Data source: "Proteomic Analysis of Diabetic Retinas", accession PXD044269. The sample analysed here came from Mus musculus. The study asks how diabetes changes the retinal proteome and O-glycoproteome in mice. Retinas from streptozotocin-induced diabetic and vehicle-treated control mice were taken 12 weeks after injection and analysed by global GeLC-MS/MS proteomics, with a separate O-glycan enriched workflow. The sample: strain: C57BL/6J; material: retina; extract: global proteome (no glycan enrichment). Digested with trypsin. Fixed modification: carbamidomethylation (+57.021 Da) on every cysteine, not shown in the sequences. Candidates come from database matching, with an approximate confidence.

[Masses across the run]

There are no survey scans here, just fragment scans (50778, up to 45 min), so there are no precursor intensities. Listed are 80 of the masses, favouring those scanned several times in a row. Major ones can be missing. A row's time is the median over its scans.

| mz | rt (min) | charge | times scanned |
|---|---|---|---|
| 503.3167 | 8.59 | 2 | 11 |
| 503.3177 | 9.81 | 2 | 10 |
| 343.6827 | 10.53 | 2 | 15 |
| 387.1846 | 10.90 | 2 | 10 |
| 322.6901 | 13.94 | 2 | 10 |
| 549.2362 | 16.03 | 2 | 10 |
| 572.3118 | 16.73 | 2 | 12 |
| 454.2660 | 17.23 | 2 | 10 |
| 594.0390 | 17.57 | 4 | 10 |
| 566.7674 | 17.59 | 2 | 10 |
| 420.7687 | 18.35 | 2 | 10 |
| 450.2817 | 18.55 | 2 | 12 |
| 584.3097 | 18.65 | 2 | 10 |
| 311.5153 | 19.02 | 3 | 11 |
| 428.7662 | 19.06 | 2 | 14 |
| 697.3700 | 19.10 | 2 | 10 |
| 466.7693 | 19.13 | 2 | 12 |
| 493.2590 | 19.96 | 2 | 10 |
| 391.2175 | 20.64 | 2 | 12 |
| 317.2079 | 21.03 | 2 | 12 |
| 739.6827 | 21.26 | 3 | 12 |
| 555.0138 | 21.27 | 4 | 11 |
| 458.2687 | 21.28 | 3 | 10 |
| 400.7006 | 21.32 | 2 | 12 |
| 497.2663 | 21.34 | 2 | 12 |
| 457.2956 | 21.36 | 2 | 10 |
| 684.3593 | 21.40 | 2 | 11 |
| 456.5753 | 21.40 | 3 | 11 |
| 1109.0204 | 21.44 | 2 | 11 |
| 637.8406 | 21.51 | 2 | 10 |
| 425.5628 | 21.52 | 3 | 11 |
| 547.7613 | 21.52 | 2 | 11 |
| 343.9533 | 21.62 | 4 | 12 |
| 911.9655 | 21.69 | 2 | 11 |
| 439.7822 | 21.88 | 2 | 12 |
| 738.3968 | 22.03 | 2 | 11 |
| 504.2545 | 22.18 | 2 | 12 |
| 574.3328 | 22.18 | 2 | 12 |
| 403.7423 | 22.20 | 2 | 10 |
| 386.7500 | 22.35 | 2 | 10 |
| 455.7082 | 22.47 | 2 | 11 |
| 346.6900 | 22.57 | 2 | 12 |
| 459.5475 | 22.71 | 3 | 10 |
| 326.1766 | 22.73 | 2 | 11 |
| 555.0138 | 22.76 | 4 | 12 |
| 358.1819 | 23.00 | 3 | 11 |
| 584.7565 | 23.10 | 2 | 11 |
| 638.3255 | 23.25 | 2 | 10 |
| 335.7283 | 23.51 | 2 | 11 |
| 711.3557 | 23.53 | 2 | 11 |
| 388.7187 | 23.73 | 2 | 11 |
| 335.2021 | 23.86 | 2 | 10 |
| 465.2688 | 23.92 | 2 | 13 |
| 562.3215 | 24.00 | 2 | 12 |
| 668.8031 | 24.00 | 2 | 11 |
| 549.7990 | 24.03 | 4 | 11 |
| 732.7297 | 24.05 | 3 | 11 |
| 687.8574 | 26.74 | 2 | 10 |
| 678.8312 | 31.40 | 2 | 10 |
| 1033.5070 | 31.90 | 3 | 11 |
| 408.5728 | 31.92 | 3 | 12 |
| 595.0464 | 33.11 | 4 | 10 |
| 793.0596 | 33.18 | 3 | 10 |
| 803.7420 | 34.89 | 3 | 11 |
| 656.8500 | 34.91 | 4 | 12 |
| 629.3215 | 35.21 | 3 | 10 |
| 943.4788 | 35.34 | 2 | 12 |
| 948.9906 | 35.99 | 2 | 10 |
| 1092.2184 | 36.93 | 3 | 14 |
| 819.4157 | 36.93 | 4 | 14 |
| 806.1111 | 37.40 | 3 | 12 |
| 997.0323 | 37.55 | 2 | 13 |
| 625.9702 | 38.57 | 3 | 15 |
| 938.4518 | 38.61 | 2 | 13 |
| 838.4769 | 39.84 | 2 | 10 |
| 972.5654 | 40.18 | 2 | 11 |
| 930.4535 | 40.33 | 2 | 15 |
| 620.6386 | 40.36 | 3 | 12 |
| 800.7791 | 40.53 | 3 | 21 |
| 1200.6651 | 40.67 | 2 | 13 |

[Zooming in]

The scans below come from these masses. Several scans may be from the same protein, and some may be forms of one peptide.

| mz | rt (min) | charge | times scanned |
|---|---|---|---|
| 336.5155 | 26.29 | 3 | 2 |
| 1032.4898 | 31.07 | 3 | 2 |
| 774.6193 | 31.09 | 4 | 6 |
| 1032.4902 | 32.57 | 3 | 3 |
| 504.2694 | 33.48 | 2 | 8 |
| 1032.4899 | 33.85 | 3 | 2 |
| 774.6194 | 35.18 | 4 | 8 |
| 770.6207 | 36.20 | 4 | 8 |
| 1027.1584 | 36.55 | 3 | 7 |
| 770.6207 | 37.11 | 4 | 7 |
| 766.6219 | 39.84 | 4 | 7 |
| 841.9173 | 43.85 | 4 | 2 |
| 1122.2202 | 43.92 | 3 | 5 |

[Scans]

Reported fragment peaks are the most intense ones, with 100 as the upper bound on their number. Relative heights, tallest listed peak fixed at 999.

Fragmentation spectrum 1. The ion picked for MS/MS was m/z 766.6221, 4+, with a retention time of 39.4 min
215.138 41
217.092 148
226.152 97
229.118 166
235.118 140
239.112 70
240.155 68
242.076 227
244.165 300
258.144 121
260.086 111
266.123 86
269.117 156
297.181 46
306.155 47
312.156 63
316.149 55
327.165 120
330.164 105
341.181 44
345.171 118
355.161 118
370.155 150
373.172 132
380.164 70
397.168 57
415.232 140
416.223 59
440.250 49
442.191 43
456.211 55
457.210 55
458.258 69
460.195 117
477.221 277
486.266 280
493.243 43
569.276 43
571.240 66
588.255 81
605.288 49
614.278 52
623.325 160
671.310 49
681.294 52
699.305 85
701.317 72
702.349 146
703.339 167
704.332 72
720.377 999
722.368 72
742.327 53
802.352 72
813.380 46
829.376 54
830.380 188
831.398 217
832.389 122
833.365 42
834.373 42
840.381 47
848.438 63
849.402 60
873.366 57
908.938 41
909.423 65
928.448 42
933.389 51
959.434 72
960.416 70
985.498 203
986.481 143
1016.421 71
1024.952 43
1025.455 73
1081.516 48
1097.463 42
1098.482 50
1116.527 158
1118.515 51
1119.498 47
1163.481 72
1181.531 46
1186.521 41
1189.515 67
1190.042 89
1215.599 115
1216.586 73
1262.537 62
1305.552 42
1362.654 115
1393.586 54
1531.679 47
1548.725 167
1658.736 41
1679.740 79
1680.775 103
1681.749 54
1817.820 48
Peak assignments:
* 242.08 = int DSG-H2O
* 244.17 = y2
* 258.14 = int SGI
* 260.09 = int DSG
* 266.12 = int HAG
* 306.16 = int PHA
* 312.16 = int ISE-H2O
* 316.15 = int LDS
* 330.16 = int ISE
* 341.18 = y3-NH3
* 370.16 = int MTH
* 373.17 = int LDSG
* 415.23 = y4
* 477.22 = int PHAGN
* 486.27 = y5
* 493.24 = y9^2
* 623.33 = y6
* 703.34 = y7-NH3
* 720.38 = y7
* 831.40 = y8-NH3
* 848.44 = y8
* 908.94 = y15^2
* 985.50 = y9
* 1081.52 = y18^2
* 1116.53 = y10
* 1215.60 = y11
* 1362.65 = y12
* 1548.73 = y13
Possible identities: {"TVLDSGISELMTHMWFVMHQPHAGNPK": "very strong"}
Protein: Alpha-crystallin A chain (Cryaa, P24622)

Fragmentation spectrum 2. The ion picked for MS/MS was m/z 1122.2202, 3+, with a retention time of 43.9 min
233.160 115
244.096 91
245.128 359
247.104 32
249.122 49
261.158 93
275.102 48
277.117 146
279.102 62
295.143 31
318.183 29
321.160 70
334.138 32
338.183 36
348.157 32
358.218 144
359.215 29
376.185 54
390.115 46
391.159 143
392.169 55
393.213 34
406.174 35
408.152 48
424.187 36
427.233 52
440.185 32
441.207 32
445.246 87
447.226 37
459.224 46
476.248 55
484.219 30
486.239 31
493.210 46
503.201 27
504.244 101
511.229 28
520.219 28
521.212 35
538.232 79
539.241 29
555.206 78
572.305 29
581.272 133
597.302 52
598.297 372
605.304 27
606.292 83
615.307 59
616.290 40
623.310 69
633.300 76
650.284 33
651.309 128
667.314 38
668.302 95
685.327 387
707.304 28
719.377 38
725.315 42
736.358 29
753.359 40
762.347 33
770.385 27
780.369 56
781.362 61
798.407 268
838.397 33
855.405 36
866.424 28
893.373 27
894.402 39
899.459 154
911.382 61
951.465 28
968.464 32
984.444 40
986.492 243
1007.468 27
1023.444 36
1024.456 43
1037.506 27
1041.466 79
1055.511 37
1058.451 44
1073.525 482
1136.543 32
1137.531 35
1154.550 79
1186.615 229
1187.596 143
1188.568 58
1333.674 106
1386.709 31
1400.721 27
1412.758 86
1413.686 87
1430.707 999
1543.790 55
Peak assignments:
* 233.16 = a2
* 245.13 = int PF
* 249.12 = int FE-CO
* 261.16 = b2
* 277.12 = int FE
* 295.14 = int FF
* 318.18 = int GLF
* 321.16 = y2-NH3
* 334.14 = int FGE
* 338.18 = y2
* 348.16 = int SPY
* 376.19 = b3
* 391.16 = int FDQ
* 424.19 = int PYY
* 445.25 = int PFLS
* 447.23 = int EGLF
* 476.25 = a4
* 484.22 = y3-NH3
* 486.24 = b4-H2O
* 504.24 = b4
* 538.23 = int FDQF
* 555.21 = int FEYD
* 581.27 = y4-NH3
* 598.30 = y4
* 633.30 = b5-H2O
* 651.31 = b5
* 667.31 = y5-H2O
* 668.30 = y5-NH3
* 685.33 = y5
* 780.37 = b6-H2O
* 781.36 = b6-NH3
* 798.41 = y6
* 855.41 = b7
* 899.46 = y7
* 984.44 = b8
* 986.49 = y8
* 1023.44 = b9-H2O
* 1041.47 = b9
* 1055.51 = y9-H2O
* 1073.53 = y9
* 1136.54 = b10-H2O
* 1137.53 = b10-NH3
* 1154.55 = b10
* 1186.62 = y10
* 1333.67 = y11
* 1413.69 = y12-NH3
Possible identities: {"LFDQFFGEGLFEYDLLPFLSSTISPYYR": "very strong"}
Protein: Alpha-crystallin A chain (Cryaa, P24622)

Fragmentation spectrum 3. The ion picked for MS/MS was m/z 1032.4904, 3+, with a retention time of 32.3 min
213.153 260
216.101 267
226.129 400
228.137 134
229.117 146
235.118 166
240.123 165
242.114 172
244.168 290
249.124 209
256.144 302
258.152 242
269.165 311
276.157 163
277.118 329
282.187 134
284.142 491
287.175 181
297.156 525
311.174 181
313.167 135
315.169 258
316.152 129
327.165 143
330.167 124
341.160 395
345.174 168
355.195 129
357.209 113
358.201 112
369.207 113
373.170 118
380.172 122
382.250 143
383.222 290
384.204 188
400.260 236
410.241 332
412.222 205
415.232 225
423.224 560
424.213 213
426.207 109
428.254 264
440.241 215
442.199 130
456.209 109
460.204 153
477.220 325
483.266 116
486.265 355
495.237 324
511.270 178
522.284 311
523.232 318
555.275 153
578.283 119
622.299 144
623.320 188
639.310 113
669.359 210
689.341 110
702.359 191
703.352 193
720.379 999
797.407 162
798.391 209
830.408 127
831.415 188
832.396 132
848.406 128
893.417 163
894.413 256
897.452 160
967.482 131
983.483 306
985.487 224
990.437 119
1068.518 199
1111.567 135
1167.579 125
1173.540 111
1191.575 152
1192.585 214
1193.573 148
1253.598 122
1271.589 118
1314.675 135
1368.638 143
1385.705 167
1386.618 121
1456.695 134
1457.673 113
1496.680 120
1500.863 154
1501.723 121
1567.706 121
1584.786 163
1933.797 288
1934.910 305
Peak assignments:
* 244.17 = y2
* 415.23 = y4
* 486.27 = y5
* 555.28 = b6-H2O
* 623.32 = y6
* 703.35 = y7-NH3
* 720.38 = y7
* 831.42 = y8-NH3
* 848.41 = y14^2
* 985.49 = y9
* 1253.60 = y21-NH3^2
* 1314.68 = y12-CH4SO
Possible identities: {"TVLDSGISELM(+15.99)THMWFVM(+15.99)HQPHAGNPK": "very weak", "TVLDSGISELMTHM(+15.99)WFVM(+15.99)HQPHAGNPK": "very weak", "TVLDSGISELM(+15.99)THM(+15.99)WFVMHQPHAGNPK": "very weak"}
The doubt is over which residue is modified.
Protein: Alpha-crystallin A chain (Cryaa, P24622)

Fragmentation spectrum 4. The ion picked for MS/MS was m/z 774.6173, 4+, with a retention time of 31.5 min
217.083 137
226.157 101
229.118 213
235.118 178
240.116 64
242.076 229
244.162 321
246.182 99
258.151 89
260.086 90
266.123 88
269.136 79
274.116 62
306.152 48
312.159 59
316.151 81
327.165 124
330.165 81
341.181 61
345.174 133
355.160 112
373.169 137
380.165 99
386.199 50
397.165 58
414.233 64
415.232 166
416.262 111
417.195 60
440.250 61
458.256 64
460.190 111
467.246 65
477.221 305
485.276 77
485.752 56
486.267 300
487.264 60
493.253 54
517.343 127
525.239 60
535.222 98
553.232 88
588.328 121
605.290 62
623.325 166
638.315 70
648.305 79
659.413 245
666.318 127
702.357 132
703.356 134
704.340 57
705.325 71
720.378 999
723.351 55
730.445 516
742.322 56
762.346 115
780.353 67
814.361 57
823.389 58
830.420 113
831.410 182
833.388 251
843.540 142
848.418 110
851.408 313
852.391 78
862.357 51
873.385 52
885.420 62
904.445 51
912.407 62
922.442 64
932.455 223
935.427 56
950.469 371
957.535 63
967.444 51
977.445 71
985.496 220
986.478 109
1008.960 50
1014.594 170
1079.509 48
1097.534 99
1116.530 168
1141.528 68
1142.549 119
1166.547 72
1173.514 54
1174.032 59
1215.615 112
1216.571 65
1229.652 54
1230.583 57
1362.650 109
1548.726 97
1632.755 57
Against scan 1, this peptide measures about 31.98 Da heavier. The peaks in common include that scan's y6, y7, y9, y9^2, y10, y11, y12 and y13.
Peak assignments:
* 242.08 = int DSG-H2O
* 244.16 = y2
* 260.09 = int DSG
* 266.12 = int HAG
* 316.15 = int LDS
* 330.17 = int ISE
* 341.18 = y3-NH3
* 345.17 = int SGIS
* 373.17 = int LDSG
* 380.17 = int HAGN
* 397.17 = int MHQ
* 415.23 = y4
* 477.22 = int PHAGN
* 486.27 = y5
* 493.25 = y9^2
* 623.33 = y6
* 703.36 = y7-NH3
* 720.38 = y7
* 831.41 = y8-NH3
* 967.44 = y16^2
* 985.50 = y9
* 1116.53 = y10
* 1215.62 = y11
* 1362.65 = y12
* 1548.73 = y13
Possible identities: {"TVLDSGISELM(+15.99)THM(+15.99)WFVMHQPHAGNPK": "strong"}
Protein: Alpha-crystallin A chain (Cryaa, P24622)

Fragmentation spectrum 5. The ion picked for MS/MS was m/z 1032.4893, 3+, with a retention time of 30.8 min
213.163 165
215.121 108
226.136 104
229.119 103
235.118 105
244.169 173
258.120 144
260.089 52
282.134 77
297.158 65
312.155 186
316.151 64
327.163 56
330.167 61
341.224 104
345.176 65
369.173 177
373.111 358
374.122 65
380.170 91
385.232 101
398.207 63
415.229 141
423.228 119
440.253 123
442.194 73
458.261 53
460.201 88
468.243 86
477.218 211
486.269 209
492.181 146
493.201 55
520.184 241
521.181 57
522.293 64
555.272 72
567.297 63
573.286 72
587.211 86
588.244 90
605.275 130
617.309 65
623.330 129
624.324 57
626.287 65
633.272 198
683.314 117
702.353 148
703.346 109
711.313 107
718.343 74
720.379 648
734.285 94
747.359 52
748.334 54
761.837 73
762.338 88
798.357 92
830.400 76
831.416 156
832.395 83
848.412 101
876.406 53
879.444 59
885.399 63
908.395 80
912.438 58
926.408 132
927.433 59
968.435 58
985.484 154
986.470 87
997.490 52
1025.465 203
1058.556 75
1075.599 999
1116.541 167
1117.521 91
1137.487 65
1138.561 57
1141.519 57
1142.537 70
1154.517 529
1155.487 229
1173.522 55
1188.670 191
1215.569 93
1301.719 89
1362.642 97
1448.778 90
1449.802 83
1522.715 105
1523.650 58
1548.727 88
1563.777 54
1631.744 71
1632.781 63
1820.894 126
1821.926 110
Same neutral mass as scan 4, in a different charge state. Shared peaks include that scan's y2, y4, y5, y6, y7, y9, y10 and y13.
Peak assignments:
* 244.17 = y2
* 398.21 = y4-NH3
* 415.23 = y4
* 486.27 = y5
* 555.27 = b6-H2O
* 573.29 = b6
* 623.33 = y6
* 703.35 = y7-NH3
* 720.38 = y7
* 831.42 = y8-NH3
* 848.41 = y14^2
* 985.48 = y9
* 1116.54 = y10
* 1548.73 = y13
Possible identities: {"TVLDSGISELM(+15.99)THM(+15.99)WFVMHQPHAGNPK": "strong"}
Protein: Alpha-crystallin A chain (Cryaa, P24622)

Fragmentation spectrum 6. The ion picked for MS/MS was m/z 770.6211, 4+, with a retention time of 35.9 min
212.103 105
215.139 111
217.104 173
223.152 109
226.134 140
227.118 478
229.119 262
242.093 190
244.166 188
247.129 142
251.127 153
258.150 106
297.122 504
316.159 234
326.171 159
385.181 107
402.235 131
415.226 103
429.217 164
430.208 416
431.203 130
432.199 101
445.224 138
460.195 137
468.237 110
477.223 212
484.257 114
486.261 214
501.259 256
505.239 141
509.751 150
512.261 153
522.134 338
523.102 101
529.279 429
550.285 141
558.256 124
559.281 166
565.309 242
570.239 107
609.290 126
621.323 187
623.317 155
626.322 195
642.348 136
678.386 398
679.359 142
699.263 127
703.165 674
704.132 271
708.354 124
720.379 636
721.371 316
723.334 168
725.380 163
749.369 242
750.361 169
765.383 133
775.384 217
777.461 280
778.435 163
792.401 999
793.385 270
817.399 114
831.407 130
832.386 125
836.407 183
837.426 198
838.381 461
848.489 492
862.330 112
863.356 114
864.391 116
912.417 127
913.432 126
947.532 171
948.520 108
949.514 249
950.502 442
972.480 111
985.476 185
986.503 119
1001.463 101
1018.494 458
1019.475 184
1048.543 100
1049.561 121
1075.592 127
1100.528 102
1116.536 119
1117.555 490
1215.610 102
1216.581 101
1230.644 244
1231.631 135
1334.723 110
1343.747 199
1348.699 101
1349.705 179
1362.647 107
Peak assignments:
* 244.17 = y2
* 415.23 = y4
* 486.26 = y5
* 623.32 = y6
* 720.38 = y7
* 831.41 = y8-NH3
* 836.41 = y21^3
* 1116.54 = y10
* 1215.61 = y11
* 1362.65 = y12
Possible identities: {"TVLDSGISELMTHM(+15.99)WFVMHQPHAGNPK": "weak", "TVLDSGISELM(+15.99)THMWFVMHQPHAGNPK": "weak"}
The doubt is over which residue is modified.
Protein: Alpha-crystallin A chain (Cryaa, P24622)

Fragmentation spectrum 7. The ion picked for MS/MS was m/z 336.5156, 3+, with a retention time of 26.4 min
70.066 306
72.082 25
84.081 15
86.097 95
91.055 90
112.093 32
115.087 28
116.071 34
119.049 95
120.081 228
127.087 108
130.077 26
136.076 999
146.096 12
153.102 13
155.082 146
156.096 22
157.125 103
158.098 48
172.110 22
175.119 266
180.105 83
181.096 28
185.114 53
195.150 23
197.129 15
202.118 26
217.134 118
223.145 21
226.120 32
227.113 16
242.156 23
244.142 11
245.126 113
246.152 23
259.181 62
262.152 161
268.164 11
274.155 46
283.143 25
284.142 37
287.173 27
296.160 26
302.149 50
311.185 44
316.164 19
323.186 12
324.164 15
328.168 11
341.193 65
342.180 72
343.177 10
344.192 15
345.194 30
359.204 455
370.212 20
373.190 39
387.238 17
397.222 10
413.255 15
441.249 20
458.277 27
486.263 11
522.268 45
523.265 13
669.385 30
Peak assignments:
* 70.07 = imm. P
* 86.10 = imm. L/I
* 120.08 = imm. F
* 127.09 = int GP-CO
* 136.08 = imm. Y
* 155.08 = int GP
* 175.12 = y1
* 180.11 = y3^2
* 244.14 = y2-H2O
* 245.13 = y2-NH3
* 262.15 = y2
* 268.16 = int LGP
* 302.15 = int GPF
* 341.19 = y3-H2O
* 342.18 = y3-NH3
* 359.20 = y3
* 522.27 = y4
Possible identities: {"ALGPFYPSR": "very strong"}
Protein: Alpha-crystallin A chain (Cryaa, P24622)

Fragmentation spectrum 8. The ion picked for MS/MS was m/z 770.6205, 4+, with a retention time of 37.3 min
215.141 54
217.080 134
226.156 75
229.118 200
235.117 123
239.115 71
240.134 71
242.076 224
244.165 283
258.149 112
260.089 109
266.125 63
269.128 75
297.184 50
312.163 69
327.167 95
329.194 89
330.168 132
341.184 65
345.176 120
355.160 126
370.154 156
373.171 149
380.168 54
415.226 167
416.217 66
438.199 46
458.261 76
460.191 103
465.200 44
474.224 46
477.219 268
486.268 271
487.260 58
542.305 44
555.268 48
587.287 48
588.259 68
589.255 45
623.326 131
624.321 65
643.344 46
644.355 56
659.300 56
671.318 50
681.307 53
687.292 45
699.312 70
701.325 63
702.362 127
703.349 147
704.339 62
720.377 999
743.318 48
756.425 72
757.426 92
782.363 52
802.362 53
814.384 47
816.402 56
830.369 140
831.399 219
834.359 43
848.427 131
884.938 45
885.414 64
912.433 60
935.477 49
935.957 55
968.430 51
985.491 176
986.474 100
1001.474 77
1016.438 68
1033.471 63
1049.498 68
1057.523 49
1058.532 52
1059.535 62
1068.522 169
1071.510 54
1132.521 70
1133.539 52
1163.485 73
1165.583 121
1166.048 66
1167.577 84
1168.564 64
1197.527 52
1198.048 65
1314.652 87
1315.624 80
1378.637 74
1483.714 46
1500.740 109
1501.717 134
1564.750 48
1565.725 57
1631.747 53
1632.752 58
Relative to scan 4, this peptide measures about 15.99 Da lighter. Shared peaks include scan 4's y2, y4, y5, y6, y7 and y9.
Peak assignments:
* 244.17 = y2
* 266.13 = int HAG
* 312.16 = y6^2
* 341.18 = y3-NH3
* 345.18 = int SGIS
* 370.15 = int MTH
* 373.17 = int LDSG
* 380.17 = int HAGN
* 415.23 = y4
* 416.22 = y8-NH3^2
* 477.22 = int PHAGN
* 486.27 = y5
* 555.27 = b6-H2O
* 623.33 = y6
* 703.35 = y7-NH3
* 720.38 = y7
* 831.40 = y8-NH3
* 848.43 = y8
* 985.49 = y9
* 1068.52 = y10-CH4SO
* 1132.52 = y10
* 1197.53 = y20^2
* 1378.64 = y12
* 1500.74 = y13-CH4SO
* 1564.75 = y13
Possible identities: {"TVLDSGISELMTHMWFVM(+15.99)HQPHAGNPK": "strong"}
Protein: Alpha-crystallin A chain (Cryaa, P24622)

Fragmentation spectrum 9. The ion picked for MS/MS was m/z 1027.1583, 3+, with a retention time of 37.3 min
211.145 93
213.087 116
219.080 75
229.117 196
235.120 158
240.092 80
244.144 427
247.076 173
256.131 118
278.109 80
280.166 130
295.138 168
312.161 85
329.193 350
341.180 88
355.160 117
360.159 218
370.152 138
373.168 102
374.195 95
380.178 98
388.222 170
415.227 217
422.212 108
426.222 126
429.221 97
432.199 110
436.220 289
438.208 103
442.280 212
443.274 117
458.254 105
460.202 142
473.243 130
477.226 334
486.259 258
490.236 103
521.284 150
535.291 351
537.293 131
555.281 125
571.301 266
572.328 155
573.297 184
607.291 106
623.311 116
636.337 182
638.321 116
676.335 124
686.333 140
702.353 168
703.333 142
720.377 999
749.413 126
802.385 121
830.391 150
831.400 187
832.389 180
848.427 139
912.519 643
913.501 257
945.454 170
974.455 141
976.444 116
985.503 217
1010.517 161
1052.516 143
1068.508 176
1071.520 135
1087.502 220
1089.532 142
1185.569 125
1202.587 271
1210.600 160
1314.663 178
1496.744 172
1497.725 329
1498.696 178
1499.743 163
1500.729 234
Peak assignments:
* 235.12 = y5-NH3^2
* 312.16 = y6^2
* 341.18 = y3-NH3
* 370.15 = int MTH
* 373.17 = int LDSG
* 415.23 = y4
* 486.26 = y5
* 555.28 = b6-H2O
* 573.30 = b6
* 623.31 = y6
* 703.33 = y7-NH3
* 720.38 = y7
* 831.40 = y8-NH3
* 848.43 = y8
* 974.46 = b17^2
* 985.50 = y9
* 1089.53 = y18^2
* 1314.66 = y12-CH4SO
* 1497.73 = b14-H2O
Possible identities: {"TVLDSGISELMTHMWFVM(+15.99)HQPHAGNPK": "weak", "TVLDSGISELMTHM(+15.99)WFVMHQPHAGNPK": "very weak", "TVLDSGISELM(+15.99)THMWFVMHQPHAGNPK": "very weak"}
The doubt is over which residue is modified.
Protein: Alpha-crystallin A chain (Cryaa, P24622)

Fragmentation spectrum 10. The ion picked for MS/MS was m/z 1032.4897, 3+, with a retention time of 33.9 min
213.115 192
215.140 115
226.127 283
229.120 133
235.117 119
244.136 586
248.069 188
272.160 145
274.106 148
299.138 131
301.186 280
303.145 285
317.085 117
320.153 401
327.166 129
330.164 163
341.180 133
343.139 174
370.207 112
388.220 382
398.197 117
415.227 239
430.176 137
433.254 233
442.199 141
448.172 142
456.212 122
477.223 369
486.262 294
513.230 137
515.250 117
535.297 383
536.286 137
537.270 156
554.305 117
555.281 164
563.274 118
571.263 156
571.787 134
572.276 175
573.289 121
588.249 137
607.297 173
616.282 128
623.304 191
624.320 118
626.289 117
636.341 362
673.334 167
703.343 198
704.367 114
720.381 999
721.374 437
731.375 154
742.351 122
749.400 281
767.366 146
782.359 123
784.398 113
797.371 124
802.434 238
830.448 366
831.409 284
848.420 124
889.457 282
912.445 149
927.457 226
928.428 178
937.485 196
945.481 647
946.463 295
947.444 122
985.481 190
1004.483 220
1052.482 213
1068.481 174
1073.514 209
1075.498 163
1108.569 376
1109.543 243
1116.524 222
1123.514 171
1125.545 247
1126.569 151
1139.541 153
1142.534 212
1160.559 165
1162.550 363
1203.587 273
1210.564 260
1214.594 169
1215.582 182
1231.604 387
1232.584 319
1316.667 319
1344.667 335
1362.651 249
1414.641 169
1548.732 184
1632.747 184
Same precursor as scan 5, but 3 min later. Shared peaks include scan 5's b6, y4, y5, y7, y9, y10 and y13.
Peak assignments:
* 235.12 = y5-NH3^2
* 341.18 = y3-NH3
* 398.20 = y4-NH3
* 415.23 = y4
* 486.26 = y5
* 555.28 = b6-H2O
* 573.29 = b6
* 673.33 = y12-NH3^2
* 703.34 = y7-NH3
* 720.38 = y7
* 831.41 = y8-NH3
* 848.42 = y8
* 985.48 = y9
* 1116.52 = y10
* 1162.55 = b11
* 1215.58 = y11
* 1362.65 = y12
* 1548.73 = y13
Possible identities: {"TVLDSGISELM(+15.99)THM(+15.99)WFVMHQPHAGNPK": "strong"}
Protein: Alpha-crystallin A chain (Cryaa, P24622)

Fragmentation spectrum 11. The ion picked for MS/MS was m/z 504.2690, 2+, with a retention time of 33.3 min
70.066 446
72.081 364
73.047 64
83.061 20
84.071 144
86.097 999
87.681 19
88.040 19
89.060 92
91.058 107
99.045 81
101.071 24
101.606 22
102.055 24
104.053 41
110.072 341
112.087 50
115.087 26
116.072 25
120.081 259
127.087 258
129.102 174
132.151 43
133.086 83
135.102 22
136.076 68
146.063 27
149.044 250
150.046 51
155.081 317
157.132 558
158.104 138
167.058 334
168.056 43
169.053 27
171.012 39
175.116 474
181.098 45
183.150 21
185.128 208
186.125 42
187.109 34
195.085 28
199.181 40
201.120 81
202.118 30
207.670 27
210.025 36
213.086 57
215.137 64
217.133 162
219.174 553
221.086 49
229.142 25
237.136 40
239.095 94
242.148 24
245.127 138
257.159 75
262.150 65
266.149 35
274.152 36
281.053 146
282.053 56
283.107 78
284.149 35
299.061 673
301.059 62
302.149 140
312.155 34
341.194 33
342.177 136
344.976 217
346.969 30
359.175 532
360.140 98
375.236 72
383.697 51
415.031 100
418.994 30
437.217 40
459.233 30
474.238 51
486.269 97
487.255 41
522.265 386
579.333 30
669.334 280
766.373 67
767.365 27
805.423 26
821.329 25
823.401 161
The same neutral mass as scan 7, at another charge, but 7 min later. Shared peaks include that scan's y1, y2 and y4.
Peak assignments:
* 70.07 = imm. P
* 86.10 = imm. L/I
* 112.09 = imm. R-NH3
* 120.08 = imm. F
* 136.08 = imm. Y
* 157.13 = a2
* 175.12 = y1
* 185.13 = b2
* 242.15 = b3
* 245.13 = y2-NH3
* 262.15 = y2
* 302.15 = int GPF
* 341.19 = y3-H2O
* 342.18 = y3-NH3
* 383.70 = y6^2
* 486.27 = b5
* 522.27 = y4
* 669.33 = y5
* 766.37 = y6
* 823.40 = y7
Possible identities: {"ALGPFYPSR": "very strong"}
Protein: Alpha-crystallin A chain (Cryaa, P24622)

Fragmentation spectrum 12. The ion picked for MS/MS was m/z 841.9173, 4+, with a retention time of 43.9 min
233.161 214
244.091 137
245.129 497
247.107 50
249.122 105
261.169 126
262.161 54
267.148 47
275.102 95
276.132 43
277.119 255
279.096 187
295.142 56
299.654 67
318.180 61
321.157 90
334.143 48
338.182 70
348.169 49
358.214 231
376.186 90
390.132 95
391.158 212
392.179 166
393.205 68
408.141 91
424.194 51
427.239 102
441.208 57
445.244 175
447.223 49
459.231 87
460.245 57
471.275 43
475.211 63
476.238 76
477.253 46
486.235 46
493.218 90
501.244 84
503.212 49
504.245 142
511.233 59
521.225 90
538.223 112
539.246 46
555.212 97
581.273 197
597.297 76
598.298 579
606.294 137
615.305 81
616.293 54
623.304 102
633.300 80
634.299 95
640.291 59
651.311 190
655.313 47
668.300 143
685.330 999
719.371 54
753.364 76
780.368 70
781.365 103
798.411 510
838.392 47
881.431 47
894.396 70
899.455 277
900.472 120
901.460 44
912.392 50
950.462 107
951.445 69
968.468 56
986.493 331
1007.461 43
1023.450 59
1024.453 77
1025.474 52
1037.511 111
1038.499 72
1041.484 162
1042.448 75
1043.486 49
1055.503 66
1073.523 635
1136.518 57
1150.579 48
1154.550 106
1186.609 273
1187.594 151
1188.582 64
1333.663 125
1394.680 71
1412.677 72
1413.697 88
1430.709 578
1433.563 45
The same neutral mass as scan 2, in a different charge state and at about the same time. Shared peaks include that scan's y4, y5, y6, y7, y8, y9, y10 and y11.
Peak assignments:
* 233.16 = a2
* 244.09 = int DQ
* 245.13 = int PF
* 249.12 = int FE-CO
* 267.15 = int FF-CO
* 276.13 = int QF
* 277.12 = int FE
* 279.10 = int YD
* 295.14 = int FF
* 299.65 = y4^2
* 318.18 = int GLF
* 321.16 = y2-NH3
* 338.18 = y2
* 358.21 = int LPF
* 376.19 = b3
* 390.13 = int EYD-H2O
* 391.16 = int FDQ
* 392.18 = int YDL
* 408.14 = int EYD
* 445.24 = int PFLS
* 447.22 = int EGLF
* 486.24 = b4-H2O
* 501.24 = y3
* 504.25 = b4
* 521.23 = int EYDL
* 555.21 = int FEYD
* 581.27 = y4-NH3
* 598.30 = y4
* 633.30 = b5-H2O
* 651.31 = b5
* 668.30 = y5-NH3
* 685.33 = y5
* 780.37 = b6-H2O
* 781.37 = b6-NH3
* 798.41 = y6
* 899.46 = y7
* 986.49 = y8
* 1023.45 = b9-H2O
* 1055.50 = y9-H2O
* 1073.52 = y9
* 1154.55 = b10
* 1186.61 = y10
* 1333.66 = y11
* 1413.70 = y12-NH3
Possible identities: {"LFDQFFGEGLFEYDLLPFLSSTISPYYR": "very strong"}
Protein: Alpha-crystallin A chain (Cryaa, P24622)

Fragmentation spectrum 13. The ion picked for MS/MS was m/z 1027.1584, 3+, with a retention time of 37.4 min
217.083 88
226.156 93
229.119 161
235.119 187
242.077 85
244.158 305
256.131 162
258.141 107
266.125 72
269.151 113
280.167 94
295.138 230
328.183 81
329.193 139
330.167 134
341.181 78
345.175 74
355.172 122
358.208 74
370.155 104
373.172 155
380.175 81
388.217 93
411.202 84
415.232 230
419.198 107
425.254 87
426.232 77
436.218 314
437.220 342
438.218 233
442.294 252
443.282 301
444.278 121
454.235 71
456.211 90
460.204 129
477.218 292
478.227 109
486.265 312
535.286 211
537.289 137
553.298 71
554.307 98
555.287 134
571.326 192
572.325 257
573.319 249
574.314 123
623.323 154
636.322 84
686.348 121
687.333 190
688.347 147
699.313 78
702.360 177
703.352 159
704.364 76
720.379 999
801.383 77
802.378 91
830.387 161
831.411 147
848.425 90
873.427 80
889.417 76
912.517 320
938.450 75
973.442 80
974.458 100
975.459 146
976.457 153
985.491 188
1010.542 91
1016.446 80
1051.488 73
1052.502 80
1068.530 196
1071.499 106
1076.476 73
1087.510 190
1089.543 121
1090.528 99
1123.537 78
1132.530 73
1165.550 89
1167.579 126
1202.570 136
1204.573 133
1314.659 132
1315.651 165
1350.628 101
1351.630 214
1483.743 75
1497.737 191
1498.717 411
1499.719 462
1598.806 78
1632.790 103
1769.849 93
Same neutral mass as scan 8, at another charge and at about the same time. The peaks in common include that scan's y4, y5, y6, y7, y8, y9 and y10.
Peak assignments:
* 226.16 = y2-H2O
* 341.18 = y3-NH3
* 358.21 = y3
* 415.23 = y4
* 486.27 = y5
* 555.29 = b6-H2O
* 623.32 = y6
* 703.35 = y7-NH3
* 720.38 = y7
* 831.41 = y8-NH3
* 848.43 = y8
* 974.46 = b17^2
* 985.49 = y9
* 1068.53 = y10-CH4SO
* 1132.53 = y10
* 1314.66 = y12-CH4SO
* 1315.65 = y12-CH4SO 13C
* 1497.74 = b14-H2O
Possible identities: {"TVLDSGISELMTHMWFVM(+15.99)HQPHAGNPK": "strong"}
Protein: Alpha-crystallin A chain (Cryaa, P24622)

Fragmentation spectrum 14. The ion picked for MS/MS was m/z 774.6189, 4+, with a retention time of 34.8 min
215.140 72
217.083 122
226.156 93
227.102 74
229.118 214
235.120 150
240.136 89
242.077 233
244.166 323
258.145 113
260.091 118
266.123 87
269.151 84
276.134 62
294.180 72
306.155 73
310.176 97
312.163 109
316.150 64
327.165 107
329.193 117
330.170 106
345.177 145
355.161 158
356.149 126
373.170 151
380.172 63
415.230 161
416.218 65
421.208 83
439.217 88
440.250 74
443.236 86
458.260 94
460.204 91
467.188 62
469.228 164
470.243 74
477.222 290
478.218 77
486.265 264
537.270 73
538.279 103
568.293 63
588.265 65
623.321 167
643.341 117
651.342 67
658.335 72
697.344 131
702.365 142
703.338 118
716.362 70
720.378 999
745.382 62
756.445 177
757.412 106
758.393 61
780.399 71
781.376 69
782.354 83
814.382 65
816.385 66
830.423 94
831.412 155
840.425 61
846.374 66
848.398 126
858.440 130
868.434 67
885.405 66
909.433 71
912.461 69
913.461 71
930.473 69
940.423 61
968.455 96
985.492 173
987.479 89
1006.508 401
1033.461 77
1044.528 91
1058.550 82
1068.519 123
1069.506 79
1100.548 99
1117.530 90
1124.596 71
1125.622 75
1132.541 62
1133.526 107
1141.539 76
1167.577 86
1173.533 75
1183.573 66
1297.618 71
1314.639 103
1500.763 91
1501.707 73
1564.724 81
Same neutral mass as scan 5, at another charge, but 4 min later. A modification may sit on another residue here, which would move the fragments between the two sites. Shared peaks include scan 5's y2, y4, y5, y6, y7, y9 and y14^2.
Peak assignments:
* 226.16 = y2-H2O
* 235.12 = y5-NH3^2
* 240.14 = int SGI-H2O
* 244.17 = y2
* 258.15 = int SGI
* 266.12 = int HAG
* 306.16 = int PHA
* 312.16 = y6^2
* 316.15 = int LDS
* 345.18 = int SGIS
* 373.17 = int LDSG
* 415.23 = y4
* 477.22 = int PHAGN
* 486.27 = y5
* 623.32 = y6
* 720.38 = y7
* 831.41 = y8-NH3
* 848.40 = y14^2
* 968.46 = y9-NH3
* 985.49 = y9
* 1132.54 = y10
* 1564.72 = y13
Possible identities: {"TVLDSGISELM(+15.99)THMWFVM(+15.99)HQPHAGNPK": "moderate", "TVLDSGISELMTHM(+15.99)WFVM(+15.99)HQPHAGNPK": "very weak", "TVLDSGISELM(+15.99)THM(+15.99)WFVMHQPHAGNPK": "very weak"}
The doubt is over which residue is modified.
Protein: Alpha-crystallin A chain (Cryaa, P24622)

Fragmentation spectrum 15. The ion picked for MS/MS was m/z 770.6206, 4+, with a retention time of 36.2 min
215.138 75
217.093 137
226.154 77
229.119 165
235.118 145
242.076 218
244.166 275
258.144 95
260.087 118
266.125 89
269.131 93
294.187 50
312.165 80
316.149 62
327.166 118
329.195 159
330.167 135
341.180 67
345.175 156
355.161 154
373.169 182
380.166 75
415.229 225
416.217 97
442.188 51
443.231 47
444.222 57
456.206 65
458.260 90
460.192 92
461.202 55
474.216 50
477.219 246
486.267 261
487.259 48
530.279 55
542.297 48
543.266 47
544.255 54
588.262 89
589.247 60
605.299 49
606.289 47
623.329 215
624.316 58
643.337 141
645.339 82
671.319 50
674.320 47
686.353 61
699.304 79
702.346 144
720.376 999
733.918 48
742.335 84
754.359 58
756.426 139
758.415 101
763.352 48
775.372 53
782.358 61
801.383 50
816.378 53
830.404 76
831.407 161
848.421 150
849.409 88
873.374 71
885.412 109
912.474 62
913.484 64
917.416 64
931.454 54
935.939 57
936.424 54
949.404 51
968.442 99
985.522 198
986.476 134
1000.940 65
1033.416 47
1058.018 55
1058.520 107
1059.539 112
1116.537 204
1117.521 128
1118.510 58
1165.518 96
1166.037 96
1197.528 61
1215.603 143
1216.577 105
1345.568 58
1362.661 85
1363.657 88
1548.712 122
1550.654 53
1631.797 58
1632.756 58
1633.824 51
Peak assignments:
* 226.15 = y2-H2O
* 242.08 = int DSG-H2O
* 244.17 = y2
* 258.14 = int SGI
* 260.09 = int DSG
* 266.13 = int HAG
* 312.17 = y6^2
* 316.15 = int LDS
* 330.17 = int ISE
* 341.18 = y3-NH3
* 345.18 = int SGIS
* 373.17 = int LDSG
* 380.17 = int HAGN
* 415.23 = y4
* 461.20 = int SELM
* 477.22 = int PHAGN
* 486.27 = y5
* 606.29 = y6-NH3
* 623.33 = y6
* 720.38 = y7
* 831.41 = y8-NH3
* 1116.54 = y10
* 1215.60 = y11
* 1362.66 = y12
* 1363.66 = y12 13C
* 1631.80 = y14-CH4SO
Possible identities: {"TVLDSGISELMTHM(+15.99)WFVMHQPHAGNPK": "weak", "TVLDSGISELM(+15.99)THMWFVMHQPHAGNPK": "weak"}
The doubt is over which residue is modified.
Protein: Alpha-crystallin A chain (Cryaa, P24622)

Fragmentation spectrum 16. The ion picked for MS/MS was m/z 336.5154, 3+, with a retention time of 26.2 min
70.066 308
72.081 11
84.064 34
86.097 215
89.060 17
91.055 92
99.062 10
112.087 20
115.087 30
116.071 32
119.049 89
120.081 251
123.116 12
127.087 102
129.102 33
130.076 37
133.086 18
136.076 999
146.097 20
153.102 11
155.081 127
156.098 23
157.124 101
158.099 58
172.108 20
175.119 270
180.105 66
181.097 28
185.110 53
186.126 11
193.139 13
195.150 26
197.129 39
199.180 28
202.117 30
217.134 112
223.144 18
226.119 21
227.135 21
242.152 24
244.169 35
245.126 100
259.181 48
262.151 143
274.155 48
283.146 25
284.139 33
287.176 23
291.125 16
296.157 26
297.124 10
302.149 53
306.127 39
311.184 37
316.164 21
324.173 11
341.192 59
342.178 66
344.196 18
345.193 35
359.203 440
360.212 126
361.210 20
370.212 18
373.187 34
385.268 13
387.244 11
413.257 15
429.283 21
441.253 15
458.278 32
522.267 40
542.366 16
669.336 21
Same precursor as scan 7 and at about the same time. Recurring here: scan 7's y1, y2, y3, y3^2 and y4.
Peak assignments:
* 70.07 = imm. P
* 86.10 = imm. L/I
* 112.09 = imm. R-NH3
* 120.08 = imm. F
* 127.09 = int GP-CO
* 136.08 = imm. Y
* 155.08 = int GP
* 175.12 = y1
* 180.11 = y3^2
* 242.15 = b3
* 245.13 = y2-NH3
* 262.15 = y2
* 302.15 = int GPF
* 341.19 = y3-H2O
* 342.18 = y3-NH3
* 359.20 = y3
* 522.27 = y4
* 669.34 = y5
Possible identities: {"ALGPFYPSR": "very strong"}
Protein: Alpha-crystallin A chain (Cryaa, P24622)

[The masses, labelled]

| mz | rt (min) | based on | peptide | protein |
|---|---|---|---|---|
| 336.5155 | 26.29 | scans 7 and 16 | ALGPFYPSR | Cryaa |
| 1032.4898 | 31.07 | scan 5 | TVLDSGISELM(+15.99)THM(+15.99)WFVMHQPHAGNPK | Cryaa |
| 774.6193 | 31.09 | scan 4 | TVLDSGISELM(+15.99)THM(+15.99)WFVMHQPHAGNPK | Cryaa |
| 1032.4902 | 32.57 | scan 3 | TVLDSGISELM(+15.99)THMWFVM(+15.99)HQPHAGNPK (site uncertain) | Cryaa |
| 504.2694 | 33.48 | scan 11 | ALGPFYPSR | Cryaa |
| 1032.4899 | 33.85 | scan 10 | TVLDSGISELM(+15.99)THM(+15.99)WFVMHQPHAGNPK | Cryaa |
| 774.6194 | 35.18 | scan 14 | TVLDSGISELM(+15.99)THMWFVM(+15.99)HQPHAGNPK (site uncertain) | Cryaa |
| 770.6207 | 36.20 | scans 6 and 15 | TVLDSGISELMTHM(+15.99)WFVMHQPHAGNPK (site uncertain) | Cryaa |
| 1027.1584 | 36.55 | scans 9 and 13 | TVLDSGISELMTHMWFVM(+15.99)HQPHAGNPK | Cryaa |
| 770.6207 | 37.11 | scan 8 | TVLDSGISELMTHMWFVM(+15.99)HQPHAGNPK | Cryaa |
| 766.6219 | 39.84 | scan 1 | TVLDSGISELMTHMWFVMHQPHAGNPK | Cryaa |
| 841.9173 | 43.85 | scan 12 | LFDQFFGEGLFEYDLLPFLSSTISPYYR | Cryaa |
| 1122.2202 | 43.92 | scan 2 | LFDQFFGEGLFEYDLLPFLSSTISPYYR | Cryaa |

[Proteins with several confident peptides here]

- Scans 1, 2, 3, 4, 5, 6, 7, 8, 9, 10, 11, 12, 13, 14, 15 and 16: 3 peptides of Alpha-crystallin A chain (Cryaa, P24622). These scans cover residues 13-49 and 55-81 of its 196 residues.